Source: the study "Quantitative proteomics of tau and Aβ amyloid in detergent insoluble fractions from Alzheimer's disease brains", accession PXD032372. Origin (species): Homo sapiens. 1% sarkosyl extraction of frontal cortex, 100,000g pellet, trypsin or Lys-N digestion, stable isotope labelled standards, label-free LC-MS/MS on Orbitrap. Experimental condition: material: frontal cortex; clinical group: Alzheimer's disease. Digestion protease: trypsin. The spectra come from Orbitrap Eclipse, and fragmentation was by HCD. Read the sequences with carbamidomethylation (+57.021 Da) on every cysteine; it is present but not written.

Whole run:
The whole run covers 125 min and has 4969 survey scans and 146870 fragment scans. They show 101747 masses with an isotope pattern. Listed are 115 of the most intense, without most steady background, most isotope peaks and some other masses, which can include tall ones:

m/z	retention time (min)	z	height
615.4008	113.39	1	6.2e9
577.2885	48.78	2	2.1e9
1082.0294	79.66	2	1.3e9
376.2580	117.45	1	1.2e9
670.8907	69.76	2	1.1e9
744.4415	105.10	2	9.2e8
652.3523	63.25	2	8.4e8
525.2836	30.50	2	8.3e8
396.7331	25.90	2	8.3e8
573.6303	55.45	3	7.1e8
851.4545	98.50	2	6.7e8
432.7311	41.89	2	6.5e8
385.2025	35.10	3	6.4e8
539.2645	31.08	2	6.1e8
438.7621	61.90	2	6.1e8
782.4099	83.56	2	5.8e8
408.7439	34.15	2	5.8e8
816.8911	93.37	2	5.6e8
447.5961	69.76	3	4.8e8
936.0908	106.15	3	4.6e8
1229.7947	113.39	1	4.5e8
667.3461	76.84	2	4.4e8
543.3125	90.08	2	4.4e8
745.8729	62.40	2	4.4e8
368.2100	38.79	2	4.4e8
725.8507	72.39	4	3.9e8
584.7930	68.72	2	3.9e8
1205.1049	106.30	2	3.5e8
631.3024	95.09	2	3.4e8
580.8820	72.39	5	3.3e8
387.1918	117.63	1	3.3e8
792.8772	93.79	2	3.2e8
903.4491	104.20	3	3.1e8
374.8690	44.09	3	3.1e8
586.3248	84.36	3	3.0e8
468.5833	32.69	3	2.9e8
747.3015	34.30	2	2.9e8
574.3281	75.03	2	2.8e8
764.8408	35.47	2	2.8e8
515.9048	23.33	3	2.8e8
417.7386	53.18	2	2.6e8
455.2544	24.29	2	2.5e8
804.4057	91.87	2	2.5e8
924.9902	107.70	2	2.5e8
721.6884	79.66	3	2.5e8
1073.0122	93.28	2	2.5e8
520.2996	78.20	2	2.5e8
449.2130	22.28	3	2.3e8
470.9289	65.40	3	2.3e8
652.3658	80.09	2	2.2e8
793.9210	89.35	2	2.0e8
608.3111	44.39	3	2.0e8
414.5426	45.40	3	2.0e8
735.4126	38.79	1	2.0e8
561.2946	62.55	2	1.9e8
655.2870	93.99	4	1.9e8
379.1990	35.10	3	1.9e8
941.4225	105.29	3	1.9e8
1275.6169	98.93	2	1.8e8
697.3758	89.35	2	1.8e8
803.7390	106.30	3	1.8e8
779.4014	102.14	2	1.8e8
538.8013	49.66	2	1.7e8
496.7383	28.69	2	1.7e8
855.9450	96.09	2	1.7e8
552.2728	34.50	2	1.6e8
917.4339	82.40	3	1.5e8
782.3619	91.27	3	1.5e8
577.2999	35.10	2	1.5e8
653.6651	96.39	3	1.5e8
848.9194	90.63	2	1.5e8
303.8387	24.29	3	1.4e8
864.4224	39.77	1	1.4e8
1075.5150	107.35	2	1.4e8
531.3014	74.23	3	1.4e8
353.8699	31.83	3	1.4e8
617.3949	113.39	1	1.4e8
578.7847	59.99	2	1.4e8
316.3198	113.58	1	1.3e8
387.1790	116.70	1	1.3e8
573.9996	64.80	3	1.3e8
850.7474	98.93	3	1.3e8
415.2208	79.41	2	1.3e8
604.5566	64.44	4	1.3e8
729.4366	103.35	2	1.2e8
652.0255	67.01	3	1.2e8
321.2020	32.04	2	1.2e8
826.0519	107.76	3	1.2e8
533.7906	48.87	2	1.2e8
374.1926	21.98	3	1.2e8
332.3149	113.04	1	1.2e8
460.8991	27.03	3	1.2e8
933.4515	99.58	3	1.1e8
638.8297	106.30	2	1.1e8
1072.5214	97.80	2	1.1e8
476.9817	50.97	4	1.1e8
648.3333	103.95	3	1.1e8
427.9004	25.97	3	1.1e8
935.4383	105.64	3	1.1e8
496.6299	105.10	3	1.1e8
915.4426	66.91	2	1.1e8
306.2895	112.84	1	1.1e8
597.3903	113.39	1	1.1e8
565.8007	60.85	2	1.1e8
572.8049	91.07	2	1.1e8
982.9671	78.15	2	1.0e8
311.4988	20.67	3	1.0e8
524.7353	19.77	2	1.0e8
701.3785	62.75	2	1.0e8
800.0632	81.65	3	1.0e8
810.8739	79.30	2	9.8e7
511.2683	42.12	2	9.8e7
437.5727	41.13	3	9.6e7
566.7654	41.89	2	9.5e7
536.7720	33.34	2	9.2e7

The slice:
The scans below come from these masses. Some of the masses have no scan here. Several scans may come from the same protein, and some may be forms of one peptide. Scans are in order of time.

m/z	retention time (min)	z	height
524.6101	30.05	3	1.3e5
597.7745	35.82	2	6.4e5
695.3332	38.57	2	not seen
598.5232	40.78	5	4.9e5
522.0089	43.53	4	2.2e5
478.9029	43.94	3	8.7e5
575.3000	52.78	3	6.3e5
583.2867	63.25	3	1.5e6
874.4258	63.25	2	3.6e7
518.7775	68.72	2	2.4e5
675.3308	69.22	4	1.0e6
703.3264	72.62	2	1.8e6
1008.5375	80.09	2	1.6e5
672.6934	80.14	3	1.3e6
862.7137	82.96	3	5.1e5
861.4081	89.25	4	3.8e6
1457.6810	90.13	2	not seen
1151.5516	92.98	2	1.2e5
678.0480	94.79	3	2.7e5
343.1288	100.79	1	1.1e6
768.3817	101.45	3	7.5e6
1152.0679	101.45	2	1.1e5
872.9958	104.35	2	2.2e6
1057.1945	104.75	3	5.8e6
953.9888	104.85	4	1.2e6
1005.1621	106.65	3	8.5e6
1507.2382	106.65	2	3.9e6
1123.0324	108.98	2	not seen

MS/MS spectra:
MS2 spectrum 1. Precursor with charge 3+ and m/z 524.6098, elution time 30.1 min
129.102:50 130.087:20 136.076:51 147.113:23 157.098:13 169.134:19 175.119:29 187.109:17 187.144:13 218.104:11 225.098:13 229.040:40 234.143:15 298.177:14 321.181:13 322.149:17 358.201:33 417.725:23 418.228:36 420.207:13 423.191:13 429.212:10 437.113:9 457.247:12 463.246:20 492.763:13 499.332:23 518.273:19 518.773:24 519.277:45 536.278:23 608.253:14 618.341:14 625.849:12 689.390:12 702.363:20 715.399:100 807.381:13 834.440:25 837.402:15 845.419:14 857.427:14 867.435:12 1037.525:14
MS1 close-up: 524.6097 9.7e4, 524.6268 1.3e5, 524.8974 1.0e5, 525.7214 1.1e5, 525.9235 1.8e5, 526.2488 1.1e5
Assignment: PSHTLPSHPVTPSSK, 0.99
Source protein: Rho guanine nucleotide exchange factor 7 (ARHGEF7, Q14155)
Assigned peaks: 129.102 -> y1-H2O+; 130.087 -> y1-NH3+; 147.113 -> y1+; 157.098 -> a2+; 225.098 -> internal-SH; 234.143 -> y2+; 298.177 -> internal-LPS; 321.181 -> y3+; 322.149 -> b3+; 358.201 -> y7++; 417.725 -> y8-H2O++; 418.228 -> y4+; 420.207 -> b8-H2O++; 423.191 -> b4+; 429.212 -> b8++; 463.246 -> y13+++; 518.273 -> b5-H2O+; 518.773 -> y10++; 519.277 -> y5+; 536.278 -> b5+; 618.341 -> y6+; 625.849 -> y12++; 702.363 -> b7-H2O+; 715.399 -> y7+; 834.440 -> y8-H2O+; 857.427 -> b8+

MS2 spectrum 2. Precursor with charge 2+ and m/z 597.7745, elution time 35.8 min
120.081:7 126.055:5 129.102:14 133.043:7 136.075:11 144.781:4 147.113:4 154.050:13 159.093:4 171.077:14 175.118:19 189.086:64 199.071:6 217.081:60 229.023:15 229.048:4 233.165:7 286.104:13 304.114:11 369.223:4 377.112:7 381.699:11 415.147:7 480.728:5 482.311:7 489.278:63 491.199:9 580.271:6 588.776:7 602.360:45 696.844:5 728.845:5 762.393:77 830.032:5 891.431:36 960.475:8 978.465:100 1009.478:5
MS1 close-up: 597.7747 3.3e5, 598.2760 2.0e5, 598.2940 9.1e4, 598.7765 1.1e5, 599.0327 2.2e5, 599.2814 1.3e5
Assignment: SESECLSNIR, 0.99
Source protein: Rho guanine nucleotide exchange factor 7 (ARHGEF7, Q14155)
Assigned peaks: 133.043 -> imm. C(cam); 175.118 -> y1+; 189.086 -> a2+; 199.071 -> b2-H2O+; 217.081 -> b2+; 286.104 -> b3-H2O+; 304.114 -> b3+; 377.112 -> internal-SEC; 381.699 -> y6++; 415.147 -> b4-H2O+; 480.728 -> y8-H2O++; 489.278 -> y4+; 588.776 -> p-H2O++; 602.360 -> y5+; 762.393 -> y6+; 891.431 -> y7+; 978.465 -> y8+

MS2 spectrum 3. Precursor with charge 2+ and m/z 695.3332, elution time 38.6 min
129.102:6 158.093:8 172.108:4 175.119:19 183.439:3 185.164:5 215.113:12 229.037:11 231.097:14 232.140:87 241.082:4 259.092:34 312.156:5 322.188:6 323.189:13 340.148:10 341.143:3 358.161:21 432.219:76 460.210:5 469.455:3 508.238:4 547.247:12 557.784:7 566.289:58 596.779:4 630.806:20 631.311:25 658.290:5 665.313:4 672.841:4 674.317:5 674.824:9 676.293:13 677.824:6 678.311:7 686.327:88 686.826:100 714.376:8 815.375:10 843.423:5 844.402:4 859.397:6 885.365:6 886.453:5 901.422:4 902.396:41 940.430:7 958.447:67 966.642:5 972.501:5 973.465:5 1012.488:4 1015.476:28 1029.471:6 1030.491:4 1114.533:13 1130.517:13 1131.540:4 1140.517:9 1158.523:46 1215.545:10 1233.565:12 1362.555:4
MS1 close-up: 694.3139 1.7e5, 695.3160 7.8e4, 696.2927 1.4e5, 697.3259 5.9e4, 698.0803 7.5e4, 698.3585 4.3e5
Assignment: EEVLSREDAEGR, 0.99
Source protein: Neurofilament light polypeptide (NEFL, P07196)
Assigned peaks: 158.093 -> y1-NH3+; 175.119 -> y1+; 215.113 -> y2-NH3+; 231.097 -> a2+; 232.140 -> y2+; 241.082 -> b2-H2O+; 259.092 -> b2+; 340.148 -> b3-H2O+; 358.161 -> b3+; 432.219 -> y4+; 460.210 -> y8++; 508.238 -> y9-NH3++; 547.247 -> y5+; 566.289 -> y10++; 630.806 -> y11++; 631.311 -> y11++ isotope; 676.293 -> y6+; 686.327 -> p-H2O++; 686.826 -> p-NH3++; 714.376 -> b6+; 843.423 -> b7+; 902.396 -> y8-NH3+; 940.430 -> b8-H2O+; 958.447 -> b8+; 1015.476 -> y9-NH3+; 1029.471 -> b9+; 1114.533 -> y10-NH3+; 1140.517 -> b10-H2O+; 1158.523 -> b10+; 1215.545 -> b11+

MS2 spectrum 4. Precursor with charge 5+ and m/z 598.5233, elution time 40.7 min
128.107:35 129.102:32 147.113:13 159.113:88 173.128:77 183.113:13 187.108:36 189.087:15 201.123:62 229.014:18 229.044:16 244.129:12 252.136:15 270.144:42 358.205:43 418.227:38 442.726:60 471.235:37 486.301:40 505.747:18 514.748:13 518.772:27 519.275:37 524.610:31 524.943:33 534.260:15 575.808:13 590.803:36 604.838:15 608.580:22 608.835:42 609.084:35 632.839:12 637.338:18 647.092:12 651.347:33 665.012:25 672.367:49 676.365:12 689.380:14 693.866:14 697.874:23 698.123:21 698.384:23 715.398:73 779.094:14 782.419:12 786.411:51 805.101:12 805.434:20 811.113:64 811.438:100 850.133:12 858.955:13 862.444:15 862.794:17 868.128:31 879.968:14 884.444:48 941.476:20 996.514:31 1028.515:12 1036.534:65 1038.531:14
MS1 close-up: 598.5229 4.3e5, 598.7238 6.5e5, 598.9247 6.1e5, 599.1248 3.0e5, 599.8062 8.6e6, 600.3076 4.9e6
Relative to scan 1, the neutral mass is about 1416.77 Da heavier. Shared peaks include that scan's y1+, y4+, y5+, y7+, y7++ and y10++.
Assignment: VTSVGNPTIKPHSVPSHTLPSHPVTPSSK, 0.90
Source protein: Rho guanine nucleotide exchange factor 7 (ARHGEF7, Q14155)
Assigned peaks: 129.102 -> y1-H2O+; 147.113 -> y1+; 159.113 -> internal-SV-CO; 173.128 -> a2+; 183.113 -> b2-H2O+; 187.108 -> internal-SV; 189.087 -> internal-TS; 201.123 -> b2+; 244.129 -> internal-SVG; 270.144 -> b3-H2O+; 358.205 -> y7++; 418.227 -> y4+; 518.772 -> y10++; 519.275 -> y5+; 524.610 -> y15+++; 524.943 -> y15+++ isotope; 637.338 -> b7-H2O+; 651.347 -> b13-NH3++; 698.384 -> y7-NH3+; 715.398 -> y7+; 786.411 -> y15++; 811.113 -> y23+++; 868.128 -> y25+++; 996.514 -> y19++; 1036.534 -> y10+

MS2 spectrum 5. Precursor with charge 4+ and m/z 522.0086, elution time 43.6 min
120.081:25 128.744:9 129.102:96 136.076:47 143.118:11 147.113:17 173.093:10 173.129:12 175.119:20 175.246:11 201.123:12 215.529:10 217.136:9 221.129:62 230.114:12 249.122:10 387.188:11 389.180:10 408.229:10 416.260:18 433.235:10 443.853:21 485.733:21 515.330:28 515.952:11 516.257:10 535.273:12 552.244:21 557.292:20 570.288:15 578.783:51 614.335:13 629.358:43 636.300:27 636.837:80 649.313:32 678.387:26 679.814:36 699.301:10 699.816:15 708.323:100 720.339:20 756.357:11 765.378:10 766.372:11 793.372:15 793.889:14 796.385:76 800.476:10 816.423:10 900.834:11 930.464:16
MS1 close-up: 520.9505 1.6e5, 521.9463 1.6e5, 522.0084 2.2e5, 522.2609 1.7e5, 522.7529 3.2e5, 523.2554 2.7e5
Assignment: VTADIGLGSDSVCARPSSHR, 0.99
Source protein: Rho guanine nucleotide exchange factor 7 (ARHGEF7, Q14155)
Assigned peaks: 173.129 -> a2+; 175.119 -> y1+; 201.123 -> b2+; 387.188 -> b4+; 485.733 -> y8++; 535.273 -> y9++; 557.292 -> b6+; 578.783 -> y10++; 636.300 -> y11++; 679.814 -> y12++; 699.816 -> y13-NH3++; 708.323 -> y13++; 756.357 -> y14-NH3++; 793.372 -> y15++

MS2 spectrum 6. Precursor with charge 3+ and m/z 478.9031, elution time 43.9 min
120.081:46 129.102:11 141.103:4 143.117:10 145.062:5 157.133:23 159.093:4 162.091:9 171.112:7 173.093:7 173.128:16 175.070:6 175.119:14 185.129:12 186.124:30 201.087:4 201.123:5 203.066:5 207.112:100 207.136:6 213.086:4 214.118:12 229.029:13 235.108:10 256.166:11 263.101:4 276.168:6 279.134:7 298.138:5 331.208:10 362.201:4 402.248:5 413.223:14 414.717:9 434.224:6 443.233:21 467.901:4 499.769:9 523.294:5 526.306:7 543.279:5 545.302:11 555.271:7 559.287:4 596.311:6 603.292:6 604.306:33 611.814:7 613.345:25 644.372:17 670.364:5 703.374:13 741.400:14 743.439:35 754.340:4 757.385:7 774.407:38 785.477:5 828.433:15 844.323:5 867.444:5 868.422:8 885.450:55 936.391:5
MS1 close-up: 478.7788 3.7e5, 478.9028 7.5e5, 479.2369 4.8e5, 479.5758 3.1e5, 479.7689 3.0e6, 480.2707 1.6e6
Assignment: SFDSLGSQSLHTR, 0.99
Source protein: Rho guanine nucleotide exchange factor 7 (ARHGEF7, Q14155)
Assigned peaks: 120.081 -> imm. F; 143.117 -> internal-LG-CO; 171.112 -> internal-LG; 173.128 -> internal-SL-CO; 175.070 -> internal-DS-CO; 175.119 -> y1+; 201.123 -> internal-SL; 203.066 -> internal-DS; 207.112 -> y3++; 235.108 -> b2+; 263.101 -> internal-FD; 276.168 -> y2+; 362.201 -> y6-H2O++; 413.223 -> y3+; 414.717 -> y7++; 434.224 -> y8-H2O++; 443.233 -> y8++; 499.769 -> y9++; 526.306 -> y4+; 543.279 -> y10++; 596.311 -> y5-NH3+; 613.345 -> y5+; 741.400 -> y6+; 828.433 -> y7+; 867.444 -> y8-H2O+; 868.422 -> y8-NH3+; 885.450 -> y8+
Looks chimeric with: NVVVVDGVR [z=2] - 214.118 -> b2+; 331.208 -> y3+; 545.302 -> y5+; 644.372 -> y6+; 743.439 -> y7+

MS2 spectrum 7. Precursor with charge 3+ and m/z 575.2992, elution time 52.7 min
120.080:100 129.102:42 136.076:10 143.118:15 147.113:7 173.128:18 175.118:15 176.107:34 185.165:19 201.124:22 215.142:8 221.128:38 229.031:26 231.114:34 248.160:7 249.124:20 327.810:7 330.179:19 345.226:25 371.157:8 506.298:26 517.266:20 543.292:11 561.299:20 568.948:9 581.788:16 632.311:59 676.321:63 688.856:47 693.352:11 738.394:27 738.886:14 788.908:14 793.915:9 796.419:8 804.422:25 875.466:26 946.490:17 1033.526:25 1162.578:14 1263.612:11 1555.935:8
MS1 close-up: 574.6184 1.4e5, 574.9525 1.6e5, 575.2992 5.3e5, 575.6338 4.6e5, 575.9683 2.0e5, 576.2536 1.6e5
Assignment: FTVLTESAAKN[Deamidated]TDAVR, 0.99
Source protein: Neurofilament light polypeptide (NEFL, P07196)
Assigned peaks: 120.080 -> imm. F; 173.128 -> internal-TV-CO; 175.118 -> y1+; 201.124 -> internal-TV; 221.128 -> a2+; 231.114 -> b2-H2O+; 249.124 -> b2+; 330.179 -> b3-H2O+; 345.226 -> y3+; 517.266 -> y10++; 543.292 -> y5-H2O+; 561.299 -> y5+; 581.788 -> y11++; 632.311 -> y12++; 676.321 -> y6+; 688.856 -> y13++; 738.394 -> y14++; 788.908 -> y15++; 804.422 -> y7+; 875.466 -> y8+; 946.490 -> y9+; 1033.526 -> y10+; 1162.578 -> y11+; 1263.612 -> y12+

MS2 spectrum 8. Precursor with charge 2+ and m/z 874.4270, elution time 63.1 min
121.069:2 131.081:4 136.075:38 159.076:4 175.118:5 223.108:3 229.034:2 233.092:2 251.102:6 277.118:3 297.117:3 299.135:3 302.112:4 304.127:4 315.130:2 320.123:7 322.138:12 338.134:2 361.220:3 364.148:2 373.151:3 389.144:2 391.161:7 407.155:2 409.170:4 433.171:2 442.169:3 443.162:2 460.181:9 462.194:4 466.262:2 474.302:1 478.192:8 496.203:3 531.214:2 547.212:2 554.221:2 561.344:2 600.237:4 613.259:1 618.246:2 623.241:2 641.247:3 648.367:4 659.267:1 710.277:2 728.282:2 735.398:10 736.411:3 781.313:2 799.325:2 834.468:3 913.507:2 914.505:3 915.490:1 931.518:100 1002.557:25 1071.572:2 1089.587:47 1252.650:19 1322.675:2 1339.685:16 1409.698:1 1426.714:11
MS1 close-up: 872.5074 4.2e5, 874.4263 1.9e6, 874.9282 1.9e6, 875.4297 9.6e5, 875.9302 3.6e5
Assignment: SAYSSYSAPVSSSLSVR, 0.99
Source protein: Neurofilament light polypeptide (NEFL, P07196)
Assigned peaks: 131.081 -> a2+; 136.075 -> imm. Y; 159.076 -> b2+; 175.118 -> y1+; 223.108 -> internal-YS-CO; 233.092 -> internal-YS-H2O; 251.102 -> internal-YS; 304.127 -> b3-H2O+; 320.123 -> internal-YSS-H2O; 322.138 -> b3+; 338.134 -> internal-YSS; 361.220 -> y3+; 391.161 -> b4-H2O+; 409.170 -> b4+; 466.262 -> y9++; 474.302 -> y4+; 478.192 -> b5-H2O+; 496.203 -> b5+; 648.367 -> y6+; 659.267 -> b6+; 728.282 -> b7-H2O+; 735.398 -> y7+; 799.325 -> b8-H2O+; 834.468 -> y8+; 913.507 -> y9-H2O+; 931.518 -> y9+; 1002.557 -> y10+; 1071.572 -> y11-H2O+; 1089.587 -> y11+; 1252.650 -> y12+; 1339.685 -> y13+; 1409.698 -> y14-NH3+; 1426.714 -> y14+

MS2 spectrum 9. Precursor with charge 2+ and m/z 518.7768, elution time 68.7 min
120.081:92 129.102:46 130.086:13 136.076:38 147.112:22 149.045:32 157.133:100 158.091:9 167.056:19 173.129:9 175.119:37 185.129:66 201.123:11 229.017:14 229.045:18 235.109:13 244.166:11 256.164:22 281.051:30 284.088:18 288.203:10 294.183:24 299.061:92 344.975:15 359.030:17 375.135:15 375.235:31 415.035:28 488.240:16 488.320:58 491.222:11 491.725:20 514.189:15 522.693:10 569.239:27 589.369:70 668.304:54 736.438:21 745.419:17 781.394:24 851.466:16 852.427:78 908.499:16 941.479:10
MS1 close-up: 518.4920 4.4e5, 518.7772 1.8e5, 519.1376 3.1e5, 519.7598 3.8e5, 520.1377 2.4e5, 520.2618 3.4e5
Assignment: ALAIVCDFK, 0.99
Source protein: Serine/threonine-protein kinase MRCK alpha (CDC42BPA, Q5VT25)
Assigned peaks: 120.081 -> imm. F; 129.102 -> y1-H2O+; 130.086 -> y1-NH3+; 147.112 -> y1+; 157.133 -> a2+; 185.129 -> b2+; 256.164 -> b3+; 294.183 -> y2+; 375.135 -> internal-VCD; 569.239 -> y4+; 668.304 -> y5+; 781.394 -> y6+; 852.427 -> y7+

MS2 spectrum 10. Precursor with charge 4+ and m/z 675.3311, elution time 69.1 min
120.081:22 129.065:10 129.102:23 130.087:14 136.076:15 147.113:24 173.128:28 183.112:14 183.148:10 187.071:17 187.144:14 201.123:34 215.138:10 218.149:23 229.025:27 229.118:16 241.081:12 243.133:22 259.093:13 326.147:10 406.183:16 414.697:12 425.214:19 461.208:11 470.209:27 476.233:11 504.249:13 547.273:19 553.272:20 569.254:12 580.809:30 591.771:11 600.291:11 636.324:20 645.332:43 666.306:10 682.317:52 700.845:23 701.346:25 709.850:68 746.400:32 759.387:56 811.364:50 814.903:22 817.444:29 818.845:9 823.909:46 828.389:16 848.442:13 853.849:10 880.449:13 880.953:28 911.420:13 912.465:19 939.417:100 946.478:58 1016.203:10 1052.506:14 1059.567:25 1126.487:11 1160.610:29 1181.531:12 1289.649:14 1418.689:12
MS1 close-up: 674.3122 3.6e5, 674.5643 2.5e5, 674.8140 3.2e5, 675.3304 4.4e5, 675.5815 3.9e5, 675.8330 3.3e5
Assignment: TSHVQEEQIEVEETIEAAKAEEAK, 0.99
Source protein: Neurofilament light polypeptide (NEFL, P07196)
Assigned peaks: 129.102 -> y1-H2O+; 130.087 -> y1-NH3+; 147.113 -> y1+; 187.144 -> internal-TI-CO; 201.123 -> y2-NH3+; 215.138 -> internal-TI; 218.149 -> y2+; 229.118 -> internal-EV; 241.081 -> internal-EE-H2O; 243.133 -> internal-IE; 259.093 -> internal-EE; 326.147 -> b3+; 406.183 -> b7++; 425.214 -> b4+; 461.208 -> b8-H2O++; 470.209 -> b8++; 476.233 -> y4+; 547.273 -> y5+; 553.272 -> b5+; 580.809 -> y11++; 636.324 -> y12-H2O++; 645.332 -> y12++; 682.317 -> b6+; 700.845 -> y13-H2O++; 701.346 -> y13-NH3++; 709.850 -> y13++; 746.400 -> y7+; 759.387 -> y14++; 811.364 -> b7+; 814.903 -> y15-H2O++; 817.444 -> y8+; 823.909 -> y15++; 880.449 -> y16++; 911.420 -> a8+; 939.417 -> b8+; 946.478 -> y9+; 1052.506 -> b9+; 1059.567 -> y10+; 1160.610 -> y11+; 1181.531 -> b10+; 1289.649 -> y12+; 1418.689 -> y13+

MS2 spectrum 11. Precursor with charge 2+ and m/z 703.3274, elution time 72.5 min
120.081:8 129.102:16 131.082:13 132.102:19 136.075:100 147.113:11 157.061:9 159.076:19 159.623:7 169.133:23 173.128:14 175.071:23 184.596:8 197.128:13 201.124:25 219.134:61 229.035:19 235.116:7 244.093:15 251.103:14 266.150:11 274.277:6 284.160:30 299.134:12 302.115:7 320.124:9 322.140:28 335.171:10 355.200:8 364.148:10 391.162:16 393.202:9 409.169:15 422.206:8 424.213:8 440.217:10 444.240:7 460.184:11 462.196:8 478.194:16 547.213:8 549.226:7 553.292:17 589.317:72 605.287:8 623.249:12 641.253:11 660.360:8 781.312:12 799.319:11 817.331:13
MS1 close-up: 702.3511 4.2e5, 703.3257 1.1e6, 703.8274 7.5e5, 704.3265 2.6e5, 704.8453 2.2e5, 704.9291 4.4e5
Against scan 8, this peptide measures about 342.20 Da lighter. Shared peaks include that scan's b2+, b3+ and b4+. Moved by the same mass: that scan's y4+ to 132.102 (y1+ here), y7+ to 393.202 (y4+ here), y9+ to 589.317 (y6+ here), y10+ to 660.360 (y7+ here).
Assignment: SAYSSYSAPVSSSL, 0.99
Source protein: Neurofilament light polypeptide (NEFL, P07196)
Assigned peaks: 131.082 -> a2+; 132.102 -> y1+; 136.075 -> imm. Y; 157.061 -> internal-SS-H2O; 159.076 -> b2+; 169.133 -> internal-PV-CO; 175.071 -> internal-SS; 197.128 -> internal-PV; 201.124 -> y2-H2O+; 219.134 -> y2+; 251.103 -> internal-YS; 266.150 -> internal-PVS-H2O; 284.160 -> internal-PVS; 322.140 -> b3+; 355.200 -> internal-SAPV; 391.162 -> b4-H2O+; 393.202 -> y4+; 409.169 -> b4+; 478.194 -> b5-H2O+; 589.317 -> y6+; 641.253 -> b6-H2O+; 660.360 -> y7+; 799.319 -> b8-H2O+; 817.331 -> b8+

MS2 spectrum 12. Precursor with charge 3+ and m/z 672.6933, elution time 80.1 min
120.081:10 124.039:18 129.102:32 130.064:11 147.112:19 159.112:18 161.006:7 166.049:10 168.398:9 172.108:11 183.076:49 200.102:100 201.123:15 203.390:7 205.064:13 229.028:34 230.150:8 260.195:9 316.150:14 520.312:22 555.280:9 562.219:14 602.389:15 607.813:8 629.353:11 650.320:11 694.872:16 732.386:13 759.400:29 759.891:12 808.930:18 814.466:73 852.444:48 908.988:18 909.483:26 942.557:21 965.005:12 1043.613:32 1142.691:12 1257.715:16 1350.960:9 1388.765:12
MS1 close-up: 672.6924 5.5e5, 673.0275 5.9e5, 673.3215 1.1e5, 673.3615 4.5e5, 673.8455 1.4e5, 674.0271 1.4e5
Assignment: AQISVEMDVTKPDLSAALK, 0.99
Source protein: Neurofilament light polypeptide (NEFL, P07196)
Assigned peaks: 129.102 -> y1-H2O+; 147.112 -> y1+; 172.108 -> a2+; 183.076 -> b2-NH3+; 200.102 -> b2+; 201.123 -> internal-IS; 230.150 -> internal-TK; 260.195 -> y2+; 316.150 -> internal-SVE; 555.280 -> internal-PDLSAA; 602.389 -> y6+; 629.353 -> y12++; 694.872 -> y13++; 759.400 -> y14++; 808.930 -> y15++; 814.466 -> y8+; 852.444 -> y16++; 908.988 -> y17++; 909.483 -> y17++ isotope; 942.557 -> y9+; 1043.613 -> y10+; 1142.691 -> y11+; 1257.715 -> y12+; 1388.765 -> y13+

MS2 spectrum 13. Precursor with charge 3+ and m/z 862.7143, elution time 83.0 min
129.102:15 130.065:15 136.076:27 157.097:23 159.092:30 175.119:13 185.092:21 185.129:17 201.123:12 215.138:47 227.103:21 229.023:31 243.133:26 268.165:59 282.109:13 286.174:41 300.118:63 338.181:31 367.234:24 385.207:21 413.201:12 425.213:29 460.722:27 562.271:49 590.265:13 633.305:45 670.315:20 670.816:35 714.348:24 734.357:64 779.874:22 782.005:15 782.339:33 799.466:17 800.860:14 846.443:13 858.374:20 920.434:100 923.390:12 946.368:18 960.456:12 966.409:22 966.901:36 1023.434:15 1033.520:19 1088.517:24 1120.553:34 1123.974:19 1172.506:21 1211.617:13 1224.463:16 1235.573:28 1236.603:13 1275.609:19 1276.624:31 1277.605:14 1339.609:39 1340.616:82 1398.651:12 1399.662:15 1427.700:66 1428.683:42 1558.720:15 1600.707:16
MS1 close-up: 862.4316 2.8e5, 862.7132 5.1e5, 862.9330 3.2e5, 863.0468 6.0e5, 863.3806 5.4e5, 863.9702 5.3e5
Assignment: LEPSDLSEDSDYDSIWTAHSYR, 0.99
Source protein: Rho guanine nucleotide exchange factor 7 (ARHGEF7, Q14155)
Assigned peaks: 136.076 -> imm. Y; 159.092 -> imm. W; 175.119 -> y1+; 215.138 -> a2+; 243.133 -> b2+; 282.109 -> internal-PSD-H2O; 300.118 -> internal-PSD; 338.181 -> y2+; 413.201 -> internal-PSDL; 425.213 -> y3+; 460.722 -> y7++; 562.271 -> y4+; 633.305 -> y5+; 734.357 -> y6+; 782.005 -> y20+++; 782.339 -> y20+++ isotope; 800.860 -> y13++; 858.374 -> y14++; 920.434 -> y7+; 966.409 -> y16++; 1033.520 -> y8+; 1120.553 -> y9+; 1123.974 -> y19++; 1172.506 -> y20++; 1235.573 -> y10+; 1398.651 -> y11+; 1399.662 -> y11+ isotope; 1600.707 -> y13+

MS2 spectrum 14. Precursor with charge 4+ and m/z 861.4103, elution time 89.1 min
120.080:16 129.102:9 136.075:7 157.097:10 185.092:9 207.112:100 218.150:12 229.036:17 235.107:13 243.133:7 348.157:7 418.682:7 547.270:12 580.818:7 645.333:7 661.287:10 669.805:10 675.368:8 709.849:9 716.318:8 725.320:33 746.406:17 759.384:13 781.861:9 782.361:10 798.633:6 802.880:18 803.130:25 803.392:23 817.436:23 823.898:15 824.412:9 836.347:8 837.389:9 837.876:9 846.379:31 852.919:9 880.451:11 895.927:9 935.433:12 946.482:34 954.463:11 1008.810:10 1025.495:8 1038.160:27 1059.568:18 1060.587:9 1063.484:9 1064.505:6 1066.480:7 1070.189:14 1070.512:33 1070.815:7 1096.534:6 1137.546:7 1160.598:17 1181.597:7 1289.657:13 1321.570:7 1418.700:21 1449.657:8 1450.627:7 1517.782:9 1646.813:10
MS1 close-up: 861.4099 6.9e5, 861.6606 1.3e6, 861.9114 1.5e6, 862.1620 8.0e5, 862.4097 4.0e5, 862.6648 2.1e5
Against scan 10, the neutral mass is about 744.32 Da heavier. The peaks in common include that scan's y11++, y12+, y12++, y13+, y13++, y14++, y15++ and y16++.
Assignment: SFPSYYTSHVQEEQIEVEETIEAAKAEEAK, 0.99
Source protein: Neurofilament light polypeptide (NEFL, P07196)
Assigned peaks: 120.080 -> imm. F; 129.102 -> y1-H2O+; 136.075 -> imm. Y; 157.097 -> internal-PS-CO; 185.092 -> internal-PS; 207.112 -> a2+; 218.150 -> y2+; 235.107 -> b2+; 243.133 -> internal-IE; 348.157 -> internal-PSY; 547.270 -> y5+; 580.818 -> y11++; 645.333 -> y12++; 675.368 -> y6+; 709.849 -> y13++; 746.406 -> y7+; 759.384 -> y14++; 802.880 -> y28++++; 803.130 -> y28++++ isotope; 817.436 -> y8+; 823.898 -> y15++; 846.379 -> b7+; 880.451 -> y16++; 946.482 -> y9+; 954.463 -> y25+++; 1008.810 -> y26+++; 1059.568 -> y10+; 1064.505 -> y19-H2O++; 1070.189 -> y28+++; 1137.546 -> y20++; 1160.598 -> y11+; 1289.657 -> y12+; 1418.700 -> y13+; 1517.782 -> y14+; 1646.813 -> y15+

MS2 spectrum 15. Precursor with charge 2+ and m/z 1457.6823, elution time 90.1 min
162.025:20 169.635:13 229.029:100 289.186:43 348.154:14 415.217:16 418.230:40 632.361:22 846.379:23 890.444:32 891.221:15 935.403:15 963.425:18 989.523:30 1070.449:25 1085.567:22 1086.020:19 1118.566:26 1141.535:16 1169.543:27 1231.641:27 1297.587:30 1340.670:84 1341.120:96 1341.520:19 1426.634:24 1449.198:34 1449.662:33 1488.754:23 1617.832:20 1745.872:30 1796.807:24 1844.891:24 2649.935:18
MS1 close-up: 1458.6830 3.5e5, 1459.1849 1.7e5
Compared with scan 14, this peptide measures about 528.26 Da lighter. Recurring here: that scan's b7+. Moved by the same mass: scan 14's y9+ to 418.230 (y4+ here), y13+ to 890.444 (y8+ here), y14+ to 989.523 (y9+ here), y15+ to 1118.566 (y10+ here).
Assignment: SFPSYYTSHVQEEQIEVEETIEAAK, 0.99
Source protein: Neurofilament light polypeptide (NEFL, P07196)
Assigned peaks: 289.186 -> y3+; 348.154 -> internal-PSY; 415.217 -> internal-TIEA; 418.230 -> y4+; 632.361 -> y6+; 846.379 -> b7+; 890.444 -> y8+; 963.425 -> b16++; 989.523 -> y9+; 1070.449 -> b9+; 1118.566 -> y10+; 1141.535 -> a10+; 1169.543 -> b10+; 1231.641 -> y11+; 1297.587 -> b11+; 1426.634 -> b12+; 1449.198 -> p-NH3++; 1488.754 -> y13+; 1745.872 -> y15+; 1796.807 -> b15+; 1844.891 -> y16+

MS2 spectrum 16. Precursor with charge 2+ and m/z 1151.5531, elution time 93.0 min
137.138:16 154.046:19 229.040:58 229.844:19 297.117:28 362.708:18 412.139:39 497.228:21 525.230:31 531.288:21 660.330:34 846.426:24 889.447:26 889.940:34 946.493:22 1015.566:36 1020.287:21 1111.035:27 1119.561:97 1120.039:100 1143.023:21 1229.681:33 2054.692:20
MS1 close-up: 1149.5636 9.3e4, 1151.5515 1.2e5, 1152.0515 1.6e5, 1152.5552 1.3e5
Assignment: [Gln->pyro-Glu]-QNADISAM[Oxidation]QDTINKLENELR, 0.90
Source protein: Neurofilament light polypeptide (NEFL, P07196)
Assigned peaks: 297.117 -> b3+; 412.139 -> b4+; 525.230 -> b5+; 531.288 -> y4+; 660.330 -> y5+; 889.447 -> y15++; 1015.566 -> y8+; 1143.023 -> p-NH3++; 1229.681 -> y10+

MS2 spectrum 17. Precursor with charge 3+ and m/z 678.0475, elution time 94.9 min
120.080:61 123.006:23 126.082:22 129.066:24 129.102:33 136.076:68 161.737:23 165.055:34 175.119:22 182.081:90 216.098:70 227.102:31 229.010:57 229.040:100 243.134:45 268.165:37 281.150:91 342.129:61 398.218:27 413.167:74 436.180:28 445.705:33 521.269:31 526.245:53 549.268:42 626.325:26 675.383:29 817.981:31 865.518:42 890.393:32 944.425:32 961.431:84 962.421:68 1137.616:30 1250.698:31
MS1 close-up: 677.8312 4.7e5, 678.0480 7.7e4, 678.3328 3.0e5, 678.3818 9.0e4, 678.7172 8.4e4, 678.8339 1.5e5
Assignment: GASSPGILVLTTGLSKPFMR, 0.90
Source protein: Rho guanine nucleotide exchange factor 7 (ARHGEF7, Q14155)
Assigned peaks: 120.080 -> imm. F; 129.066 -> b2+; 175.119 -> y1+; 216.098 -> b3+; 675.383 -> y12++; 1137.616 -> y10+; 1250.698 -> y11+

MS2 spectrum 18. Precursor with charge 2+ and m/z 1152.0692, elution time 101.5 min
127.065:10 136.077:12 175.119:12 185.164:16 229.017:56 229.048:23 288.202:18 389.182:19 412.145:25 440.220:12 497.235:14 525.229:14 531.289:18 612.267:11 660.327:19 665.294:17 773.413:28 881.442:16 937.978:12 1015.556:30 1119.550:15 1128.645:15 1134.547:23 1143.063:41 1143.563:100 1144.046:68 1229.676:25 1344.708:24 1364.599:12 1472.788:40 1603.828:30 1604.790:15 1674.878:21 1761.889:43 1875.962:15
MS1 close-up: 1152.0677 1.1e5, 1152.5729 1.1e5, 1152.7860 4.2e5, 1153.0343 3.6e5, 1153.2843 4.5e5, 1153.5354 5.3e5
Against scan 16, the neutral mass is about 1.03 Da heavier. Recurring here: scan 16's y4+, y5+, y8+ and y10+.
Assignment: QNADISAMQDTINKLENELR, 0.99
Source protein: Neurofilament light polypeptide (NEFL, P07196)
Assigned peaks: 175.119 -> y1+; 288.202 -> y2+; 412.145 -> b4-NH3+; 525.229 -> b5-NH3+; 531.289 -> y4+; 612.267 -> b6-NH3+; 660.327 -> y5+; 773.413 -> y6+; 881.442 -> y15++; 937.978 -> y16++; 1015.556 -> y8+; 1128.645 -> y9+; 1143.063 -> p-H2O++; 1143.563 -> p-NH3++; 1229.676 -> y10+; 1344.708 -> y11+; 1472.788 -> y12+; 1603.828 -> y13+; 1674.878 -> y14+; 1761.889 -> y15+

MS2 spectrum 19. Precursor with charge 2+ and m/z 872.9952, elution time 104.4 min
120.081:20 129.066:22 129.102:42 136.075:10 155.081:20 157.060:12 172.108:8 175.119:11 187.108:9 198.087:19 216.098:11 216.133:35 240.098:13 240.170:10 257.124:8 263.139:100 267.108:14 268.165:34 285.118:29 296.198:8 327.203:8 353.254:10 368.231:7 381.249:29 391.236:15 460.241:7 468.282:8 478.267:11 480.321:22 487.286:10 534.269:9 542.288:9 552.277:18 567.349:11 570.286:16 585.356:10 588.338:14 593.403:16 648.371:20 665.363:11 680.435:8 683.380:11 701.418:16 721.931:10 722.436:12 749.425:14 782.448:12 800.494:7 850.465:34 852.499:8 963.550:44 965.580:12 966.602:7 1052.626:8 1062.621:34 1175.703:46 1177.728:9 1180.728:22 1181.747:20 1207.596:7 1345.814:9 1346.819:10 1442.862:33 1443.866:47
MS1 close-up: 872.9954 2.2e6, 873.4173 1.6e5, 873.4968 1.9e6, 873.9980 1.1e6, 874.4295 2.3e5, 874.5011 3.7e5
Against scan 17, the neutral mass is about 287.14 Da lighter. Shared peaks include that scan's b2+ and b3+. Shifted by that mass: scan 17's y10+ to 850.465 (y8+ here), y11+ to 963.550 (y9+ here).
Assignment: GASSPGILVLTTGLSKPF, 0.99
Source protein: Rho guanine nucleotide exchange factor 7 (ARHGEF7, Q14155)
Assigned peaks: 120.081 -> imm. F; 129.066 -> b2+; 155.081 -> internal-PG; 198.087 -> b3-H2O+; 216.098 -> b3+; 216.133 -> internal-SK; 263.139 -> y2+; 268.165 -> internal-PGI; 285.118 -> b4-H2O+; 381.249 -> internal-PGIL; 391.236 -> y3+; 478.267 -> y4+; 480.321 -> internal-PGILV; 552.277 -> b7-H2O+; 570.286 -> b7+; 593.403 -> internal-PGILVL; 648.371 -> y6+; 665.363 -> b8-H2O+; 683.380 -> b8+; 721.931 -> y14++; 722.436 -> y14++ isotope; 749.425 -> y7+; 782.448 -> b9+; 850.465 -> y8+; 963.550 -> y9+; 1062.621 -> y10+; 1175.703 -> y11+; 1345.814 -> y13+; 1346.819 -> y13+ isotope; 1442.862 -> y14+; 1443.866 -> y14+ isotope

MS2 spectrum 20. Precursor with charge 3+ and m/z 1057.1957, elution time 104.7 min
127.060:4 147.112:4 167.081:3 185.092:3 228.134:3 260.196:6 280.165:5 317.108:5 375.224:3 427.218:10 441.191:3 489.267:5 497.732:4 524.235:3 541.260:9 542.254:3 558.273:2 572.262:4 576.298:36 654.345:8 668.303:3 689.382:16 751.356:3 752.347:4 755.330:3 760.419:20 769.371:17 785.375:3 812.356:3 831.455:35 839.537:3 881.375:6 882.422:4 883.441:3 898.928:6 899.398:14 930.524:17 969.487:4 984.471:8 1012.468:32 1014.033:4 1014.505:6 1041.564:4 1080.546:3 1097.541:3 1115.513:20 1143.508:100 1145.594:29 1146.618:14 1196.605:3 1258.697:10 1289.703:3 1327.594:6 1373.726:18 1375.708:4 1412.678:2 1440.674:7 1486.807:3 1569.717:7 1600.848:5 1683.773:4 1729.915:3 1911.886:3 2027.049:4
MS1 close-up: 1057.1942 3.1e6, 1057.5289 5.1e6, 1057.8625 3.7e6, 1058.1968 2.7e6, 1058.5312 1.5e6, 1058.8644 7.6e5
Assignment: RSYSSSSGSLMPSLENLDLSQVAAISNDLK, 0.99
Source protein: Neurofilament light polypeptide (NEFL, P07196)
Assigned peaks: 147.112 -> y1+; 167.081 -> internal-PS-H2O; 185.092 -> internal-PS; 228.134 -> internal-NL; 260.196 -> y2+; 317.108 -> internal-SND; 375.224 -> y3+; 427.218 -> internal-PSLE; 441.191 -> b9-H2O++; 489.267 -> y4+; 497.732 -> b10-H2O++; 541.260 -> internal-PSLEN; 572.262 -> b11++; 576.298 -> y5+; 654.345 -> internal-PSLENL; 668.303 -> b6+; 689.382 -> y6+; 755.330 -> b7+; 760.419 -> y7+; 812.356 -> b8+; 831.455 -> y8+; 881.375 -> b9-H2O+; 898.928 -> b17++; 930.524 -> y9+; 984.471 -> a10+; 1012.468 -> b10+; 1014.033 -> y19++; 1041.564 -> y10-NH3+; 1115.513 -> a11+; 1143.508 -> b11+; 1258.697 -> y12+; 1327.594 -> b13+; 1373.726 -> y13+; 1412.678 -> a14+; 1440.674 -> b14+; 1486.807 -> y14+; 1569.717 -> b15+; 1600.848 -> y15+; 1683.773 -> b16+; 1911.886 -> b18+; 2027.049 -> y19+

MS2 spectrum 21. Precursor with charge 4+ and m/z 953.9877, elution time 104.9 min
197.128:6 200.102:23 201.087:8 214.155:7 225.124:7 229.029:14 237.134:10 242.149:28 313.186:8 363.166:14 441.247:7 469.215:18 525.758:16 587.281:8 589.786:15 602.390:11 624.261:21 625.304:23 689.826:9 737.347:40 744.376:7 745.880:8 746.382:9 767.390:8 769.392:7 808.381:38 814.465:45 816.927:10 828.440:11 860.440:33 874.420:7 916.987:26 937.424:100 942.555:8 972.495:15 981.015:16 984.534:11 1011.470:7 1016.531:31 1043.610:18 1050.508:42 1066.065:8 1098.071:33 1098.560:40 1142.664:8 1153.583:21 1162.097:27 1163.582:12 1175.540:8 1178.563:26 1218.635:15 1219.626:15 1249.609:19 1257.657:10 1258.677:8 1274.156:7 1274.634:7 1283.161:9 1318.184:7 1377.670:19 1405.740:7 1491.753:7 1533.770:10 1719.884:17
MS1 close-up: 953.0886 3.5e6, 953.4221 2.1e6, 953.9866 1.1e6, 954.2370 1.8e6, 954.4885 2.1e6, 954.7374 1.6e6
Against scan 12, this peptide measures about 1796.86 Da heavier. Recurring here: that scan's y6+, y8+, y9+ and y10+.
Assignment: VHEEEIAELQAQIQYAQISVEM[Oxidation]DVTKPDLSAALK, 0.99
Source protein: Neurofilament light polypeptide (NEFL, P07196)
Assigned peaks: 200.102 -> internal-QA; 201.087 -> internal-AE; 214.155 -> internal-LQ-CO; 237.134 -> b2+; 242.149 -> internal-LQ; 313.186 -> internal-LQA; 363.166 -> internal-QYA; 441.247 -> internal-LQAQ; 469.215 -> b8++; 525.758 -> b9++; 589.786 -> b10++; 602.390 -> y6+; 624.261 -> b5+; 625.304 -> b11++; 737.347 -> b6+; 745.880 -> b13++; 746.382 -> b13++ isotope; 767.390 -> y14++; 808.381 -> b7+; 814.465 -> y8+; 816.927 -> y15++; 828.440 -> y16-CH4SO++; 860.440 -> y16++; 916.987 -> y17++; 937.424 -> b8+; 942.555 -> y9+; 972.495 -> y18-NH3++; 981.015 -> y18++; 984.534 -> y19-CH4SO++; 1016.531 -> y19++; 1043.610 -> y10+; 1050.508 -> b9+; 1066.065 -> y20-CH4SO++; 1098.071 -> y20++; 1142.664 -> y11+; 1153.583 -> y21-NH3++; 1162.097 -> y21++; 1178.563 -> b10+; 1218.635 -> y22++; 1249.609 -> b11+; 1274.156 -> y23-NH3++; 1318.184 -> y24++; 1377.670 -> b12+; 1533.770 -> y14+; 1719.884 -> y16+

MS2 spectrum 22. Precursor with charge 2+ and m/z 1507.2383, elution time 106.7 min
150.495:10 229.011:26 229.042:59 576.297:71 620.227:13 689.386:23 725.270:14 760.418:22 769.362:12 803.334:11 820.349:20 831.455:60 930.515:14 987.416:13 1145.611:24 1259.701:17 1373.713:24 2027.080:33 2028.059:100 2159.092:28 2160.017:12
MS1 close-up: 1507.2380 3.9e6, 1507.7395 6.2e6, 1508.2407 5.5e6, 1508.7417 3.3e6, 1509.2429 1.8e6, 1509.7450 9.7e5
Relative to scan 20, the neutral mass is about 156.10 Da lighter. Shared peaks include scan 20's y5+, y6+, y7+, y8+, y9+, y13+ and y19+. Shifted by that mass: that scan's b11+ to 987.416 (b10+ here).
Assignment: SYSSSSGSLMPSLENLDLSQVAAISNDLK, 0.90
Source protein: Neurofilament light polypeptide (NEFL, P07196)
Assigned peaks: 576.297 -> y5+; 689.386 -> y6+; 725.270 -> b8-H2O+; 760.418 -> y7+; 831.455 -> y8+; 930.515 -> y9+; 987.416 -> b10+; 1145.611 -> y11+; 1373.713 -> y13+; 2027.080 -> y19+

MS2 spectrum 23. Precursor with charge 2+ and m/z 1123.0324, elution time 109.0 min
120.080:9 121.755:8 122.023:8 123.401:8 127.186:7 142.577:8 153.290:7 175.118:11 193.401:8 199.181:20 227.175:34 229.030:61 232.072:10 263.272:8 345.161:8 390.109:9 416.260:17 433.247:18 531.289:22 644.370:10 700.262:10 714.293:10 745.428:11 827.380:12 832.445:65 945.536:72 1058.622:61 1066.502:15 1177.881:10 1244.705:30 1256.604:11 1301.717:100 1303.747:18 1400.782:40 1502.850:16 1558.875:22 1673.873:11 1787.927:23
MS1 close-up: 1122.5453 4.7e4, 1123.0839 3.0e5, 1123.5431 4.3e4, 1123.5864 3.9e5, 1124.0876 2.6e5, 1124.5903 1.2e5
Assignment: none found

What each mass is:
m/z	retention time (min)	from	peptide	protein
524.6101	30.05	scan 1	PSHTLPSHPVTPSSK	ARHGEF7
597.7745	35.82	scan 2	SESECLSNIR	ARHGEF7
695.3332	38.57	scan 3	EEVLSREDAEGR	NEFL
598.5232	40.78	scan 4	VTSVGNPTIKPHSVPSHTLPSHPVTPSSK	ARHGEF7
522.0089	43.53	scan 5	VTADIGLGSDSVCARPSSHR	ARHGEF7
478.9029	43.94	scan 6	SFDSLGSQSLHTR	ARHGEF7
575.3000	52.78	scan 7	FTVLTESAAKN[Deamidated]TDAVR	NEFL
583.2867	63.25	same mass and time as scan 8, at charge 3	SAYSSYSAPVSSSLSVR	NEFL
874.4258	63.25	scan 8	SAYSSYSAPVSSSLSVR	NEFL
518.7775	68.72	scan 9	ALAIVCDFK	CDC42BPA
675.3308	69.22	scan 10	TSHVQEEQIEVEETIEAAKAEEAK	NEFL
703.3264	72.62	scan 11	SAYSSYSAPVSSSL	NEFL
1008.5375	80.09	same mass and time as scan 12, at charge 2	AQISVEMDVTKPDLSAALK	NEFL
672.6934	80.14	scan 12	AQISVEMDVTKPDLSAALK	NEFL
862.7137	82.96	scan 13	LEPSDLSEDSDYDSIWTAHSYR	ARHGEF7
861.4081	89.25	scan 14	SFPSYYTSHVQEEQIEVEETIEAAKAEEAK	NEFL
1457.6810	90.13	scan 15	SFPSYYTSHVQEEQIEVEETIEAAK	NEFL
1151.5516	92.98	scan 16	[Gln->pyro-Glu]-QNADISAM[Oxidation]QDTINKLENELR	NEFL
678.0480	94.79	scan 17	GASSPGILVLTTGLSKPFMR	ARHGEF7
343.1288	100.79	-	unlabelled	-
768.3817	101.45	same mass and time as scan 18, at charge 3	QNADISAMQDTINKLENELR	NEFL
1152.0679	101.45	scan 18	QNADISAMQDTINKLENELR	NEFL
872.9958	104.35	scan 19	GASSPGILVLTTGLSKPF	ARHGEF7
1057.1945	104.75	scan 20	RSYSSSSGSLMPSLENLDLSQVAAISNDLK	NEFL
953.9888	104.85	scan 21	VHEEEIAELQAQIQYAQISVEM[Oxidation]DVTKPDLSAALK	NEFL
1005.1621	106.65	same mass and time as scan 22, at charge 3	SYSSSSGSLMPSLENLDLSQVAAISNDLK	NEFL
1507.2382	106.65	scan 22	SYSSSSGSLMPSLENLDLSQVAAISNDLK	NEFL
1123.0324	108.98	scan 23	unlabelled	-

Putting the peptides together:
- Scans 1, 2, 4, 5, 6, 13, 17 and 19: 8 peptides of Rho guanine nucleotide exchange factor 7 (ARHGEF7, Q14155). These scans cover residues 62-71, 131-150, 153-165, 390-409, 579-607 and 765-786 of its 803 residues.
- Scans 3, 7, 8, 10, 11, 12, 14, 15, 16, 18, 20, 21 and 22: 12 peptides of Neurofilament light polypeptide (NEFL, P07196). These scans cover residues 38-84, 180-191, 226-259, 284-299, 340-359 and 438-467 of its 543 residues.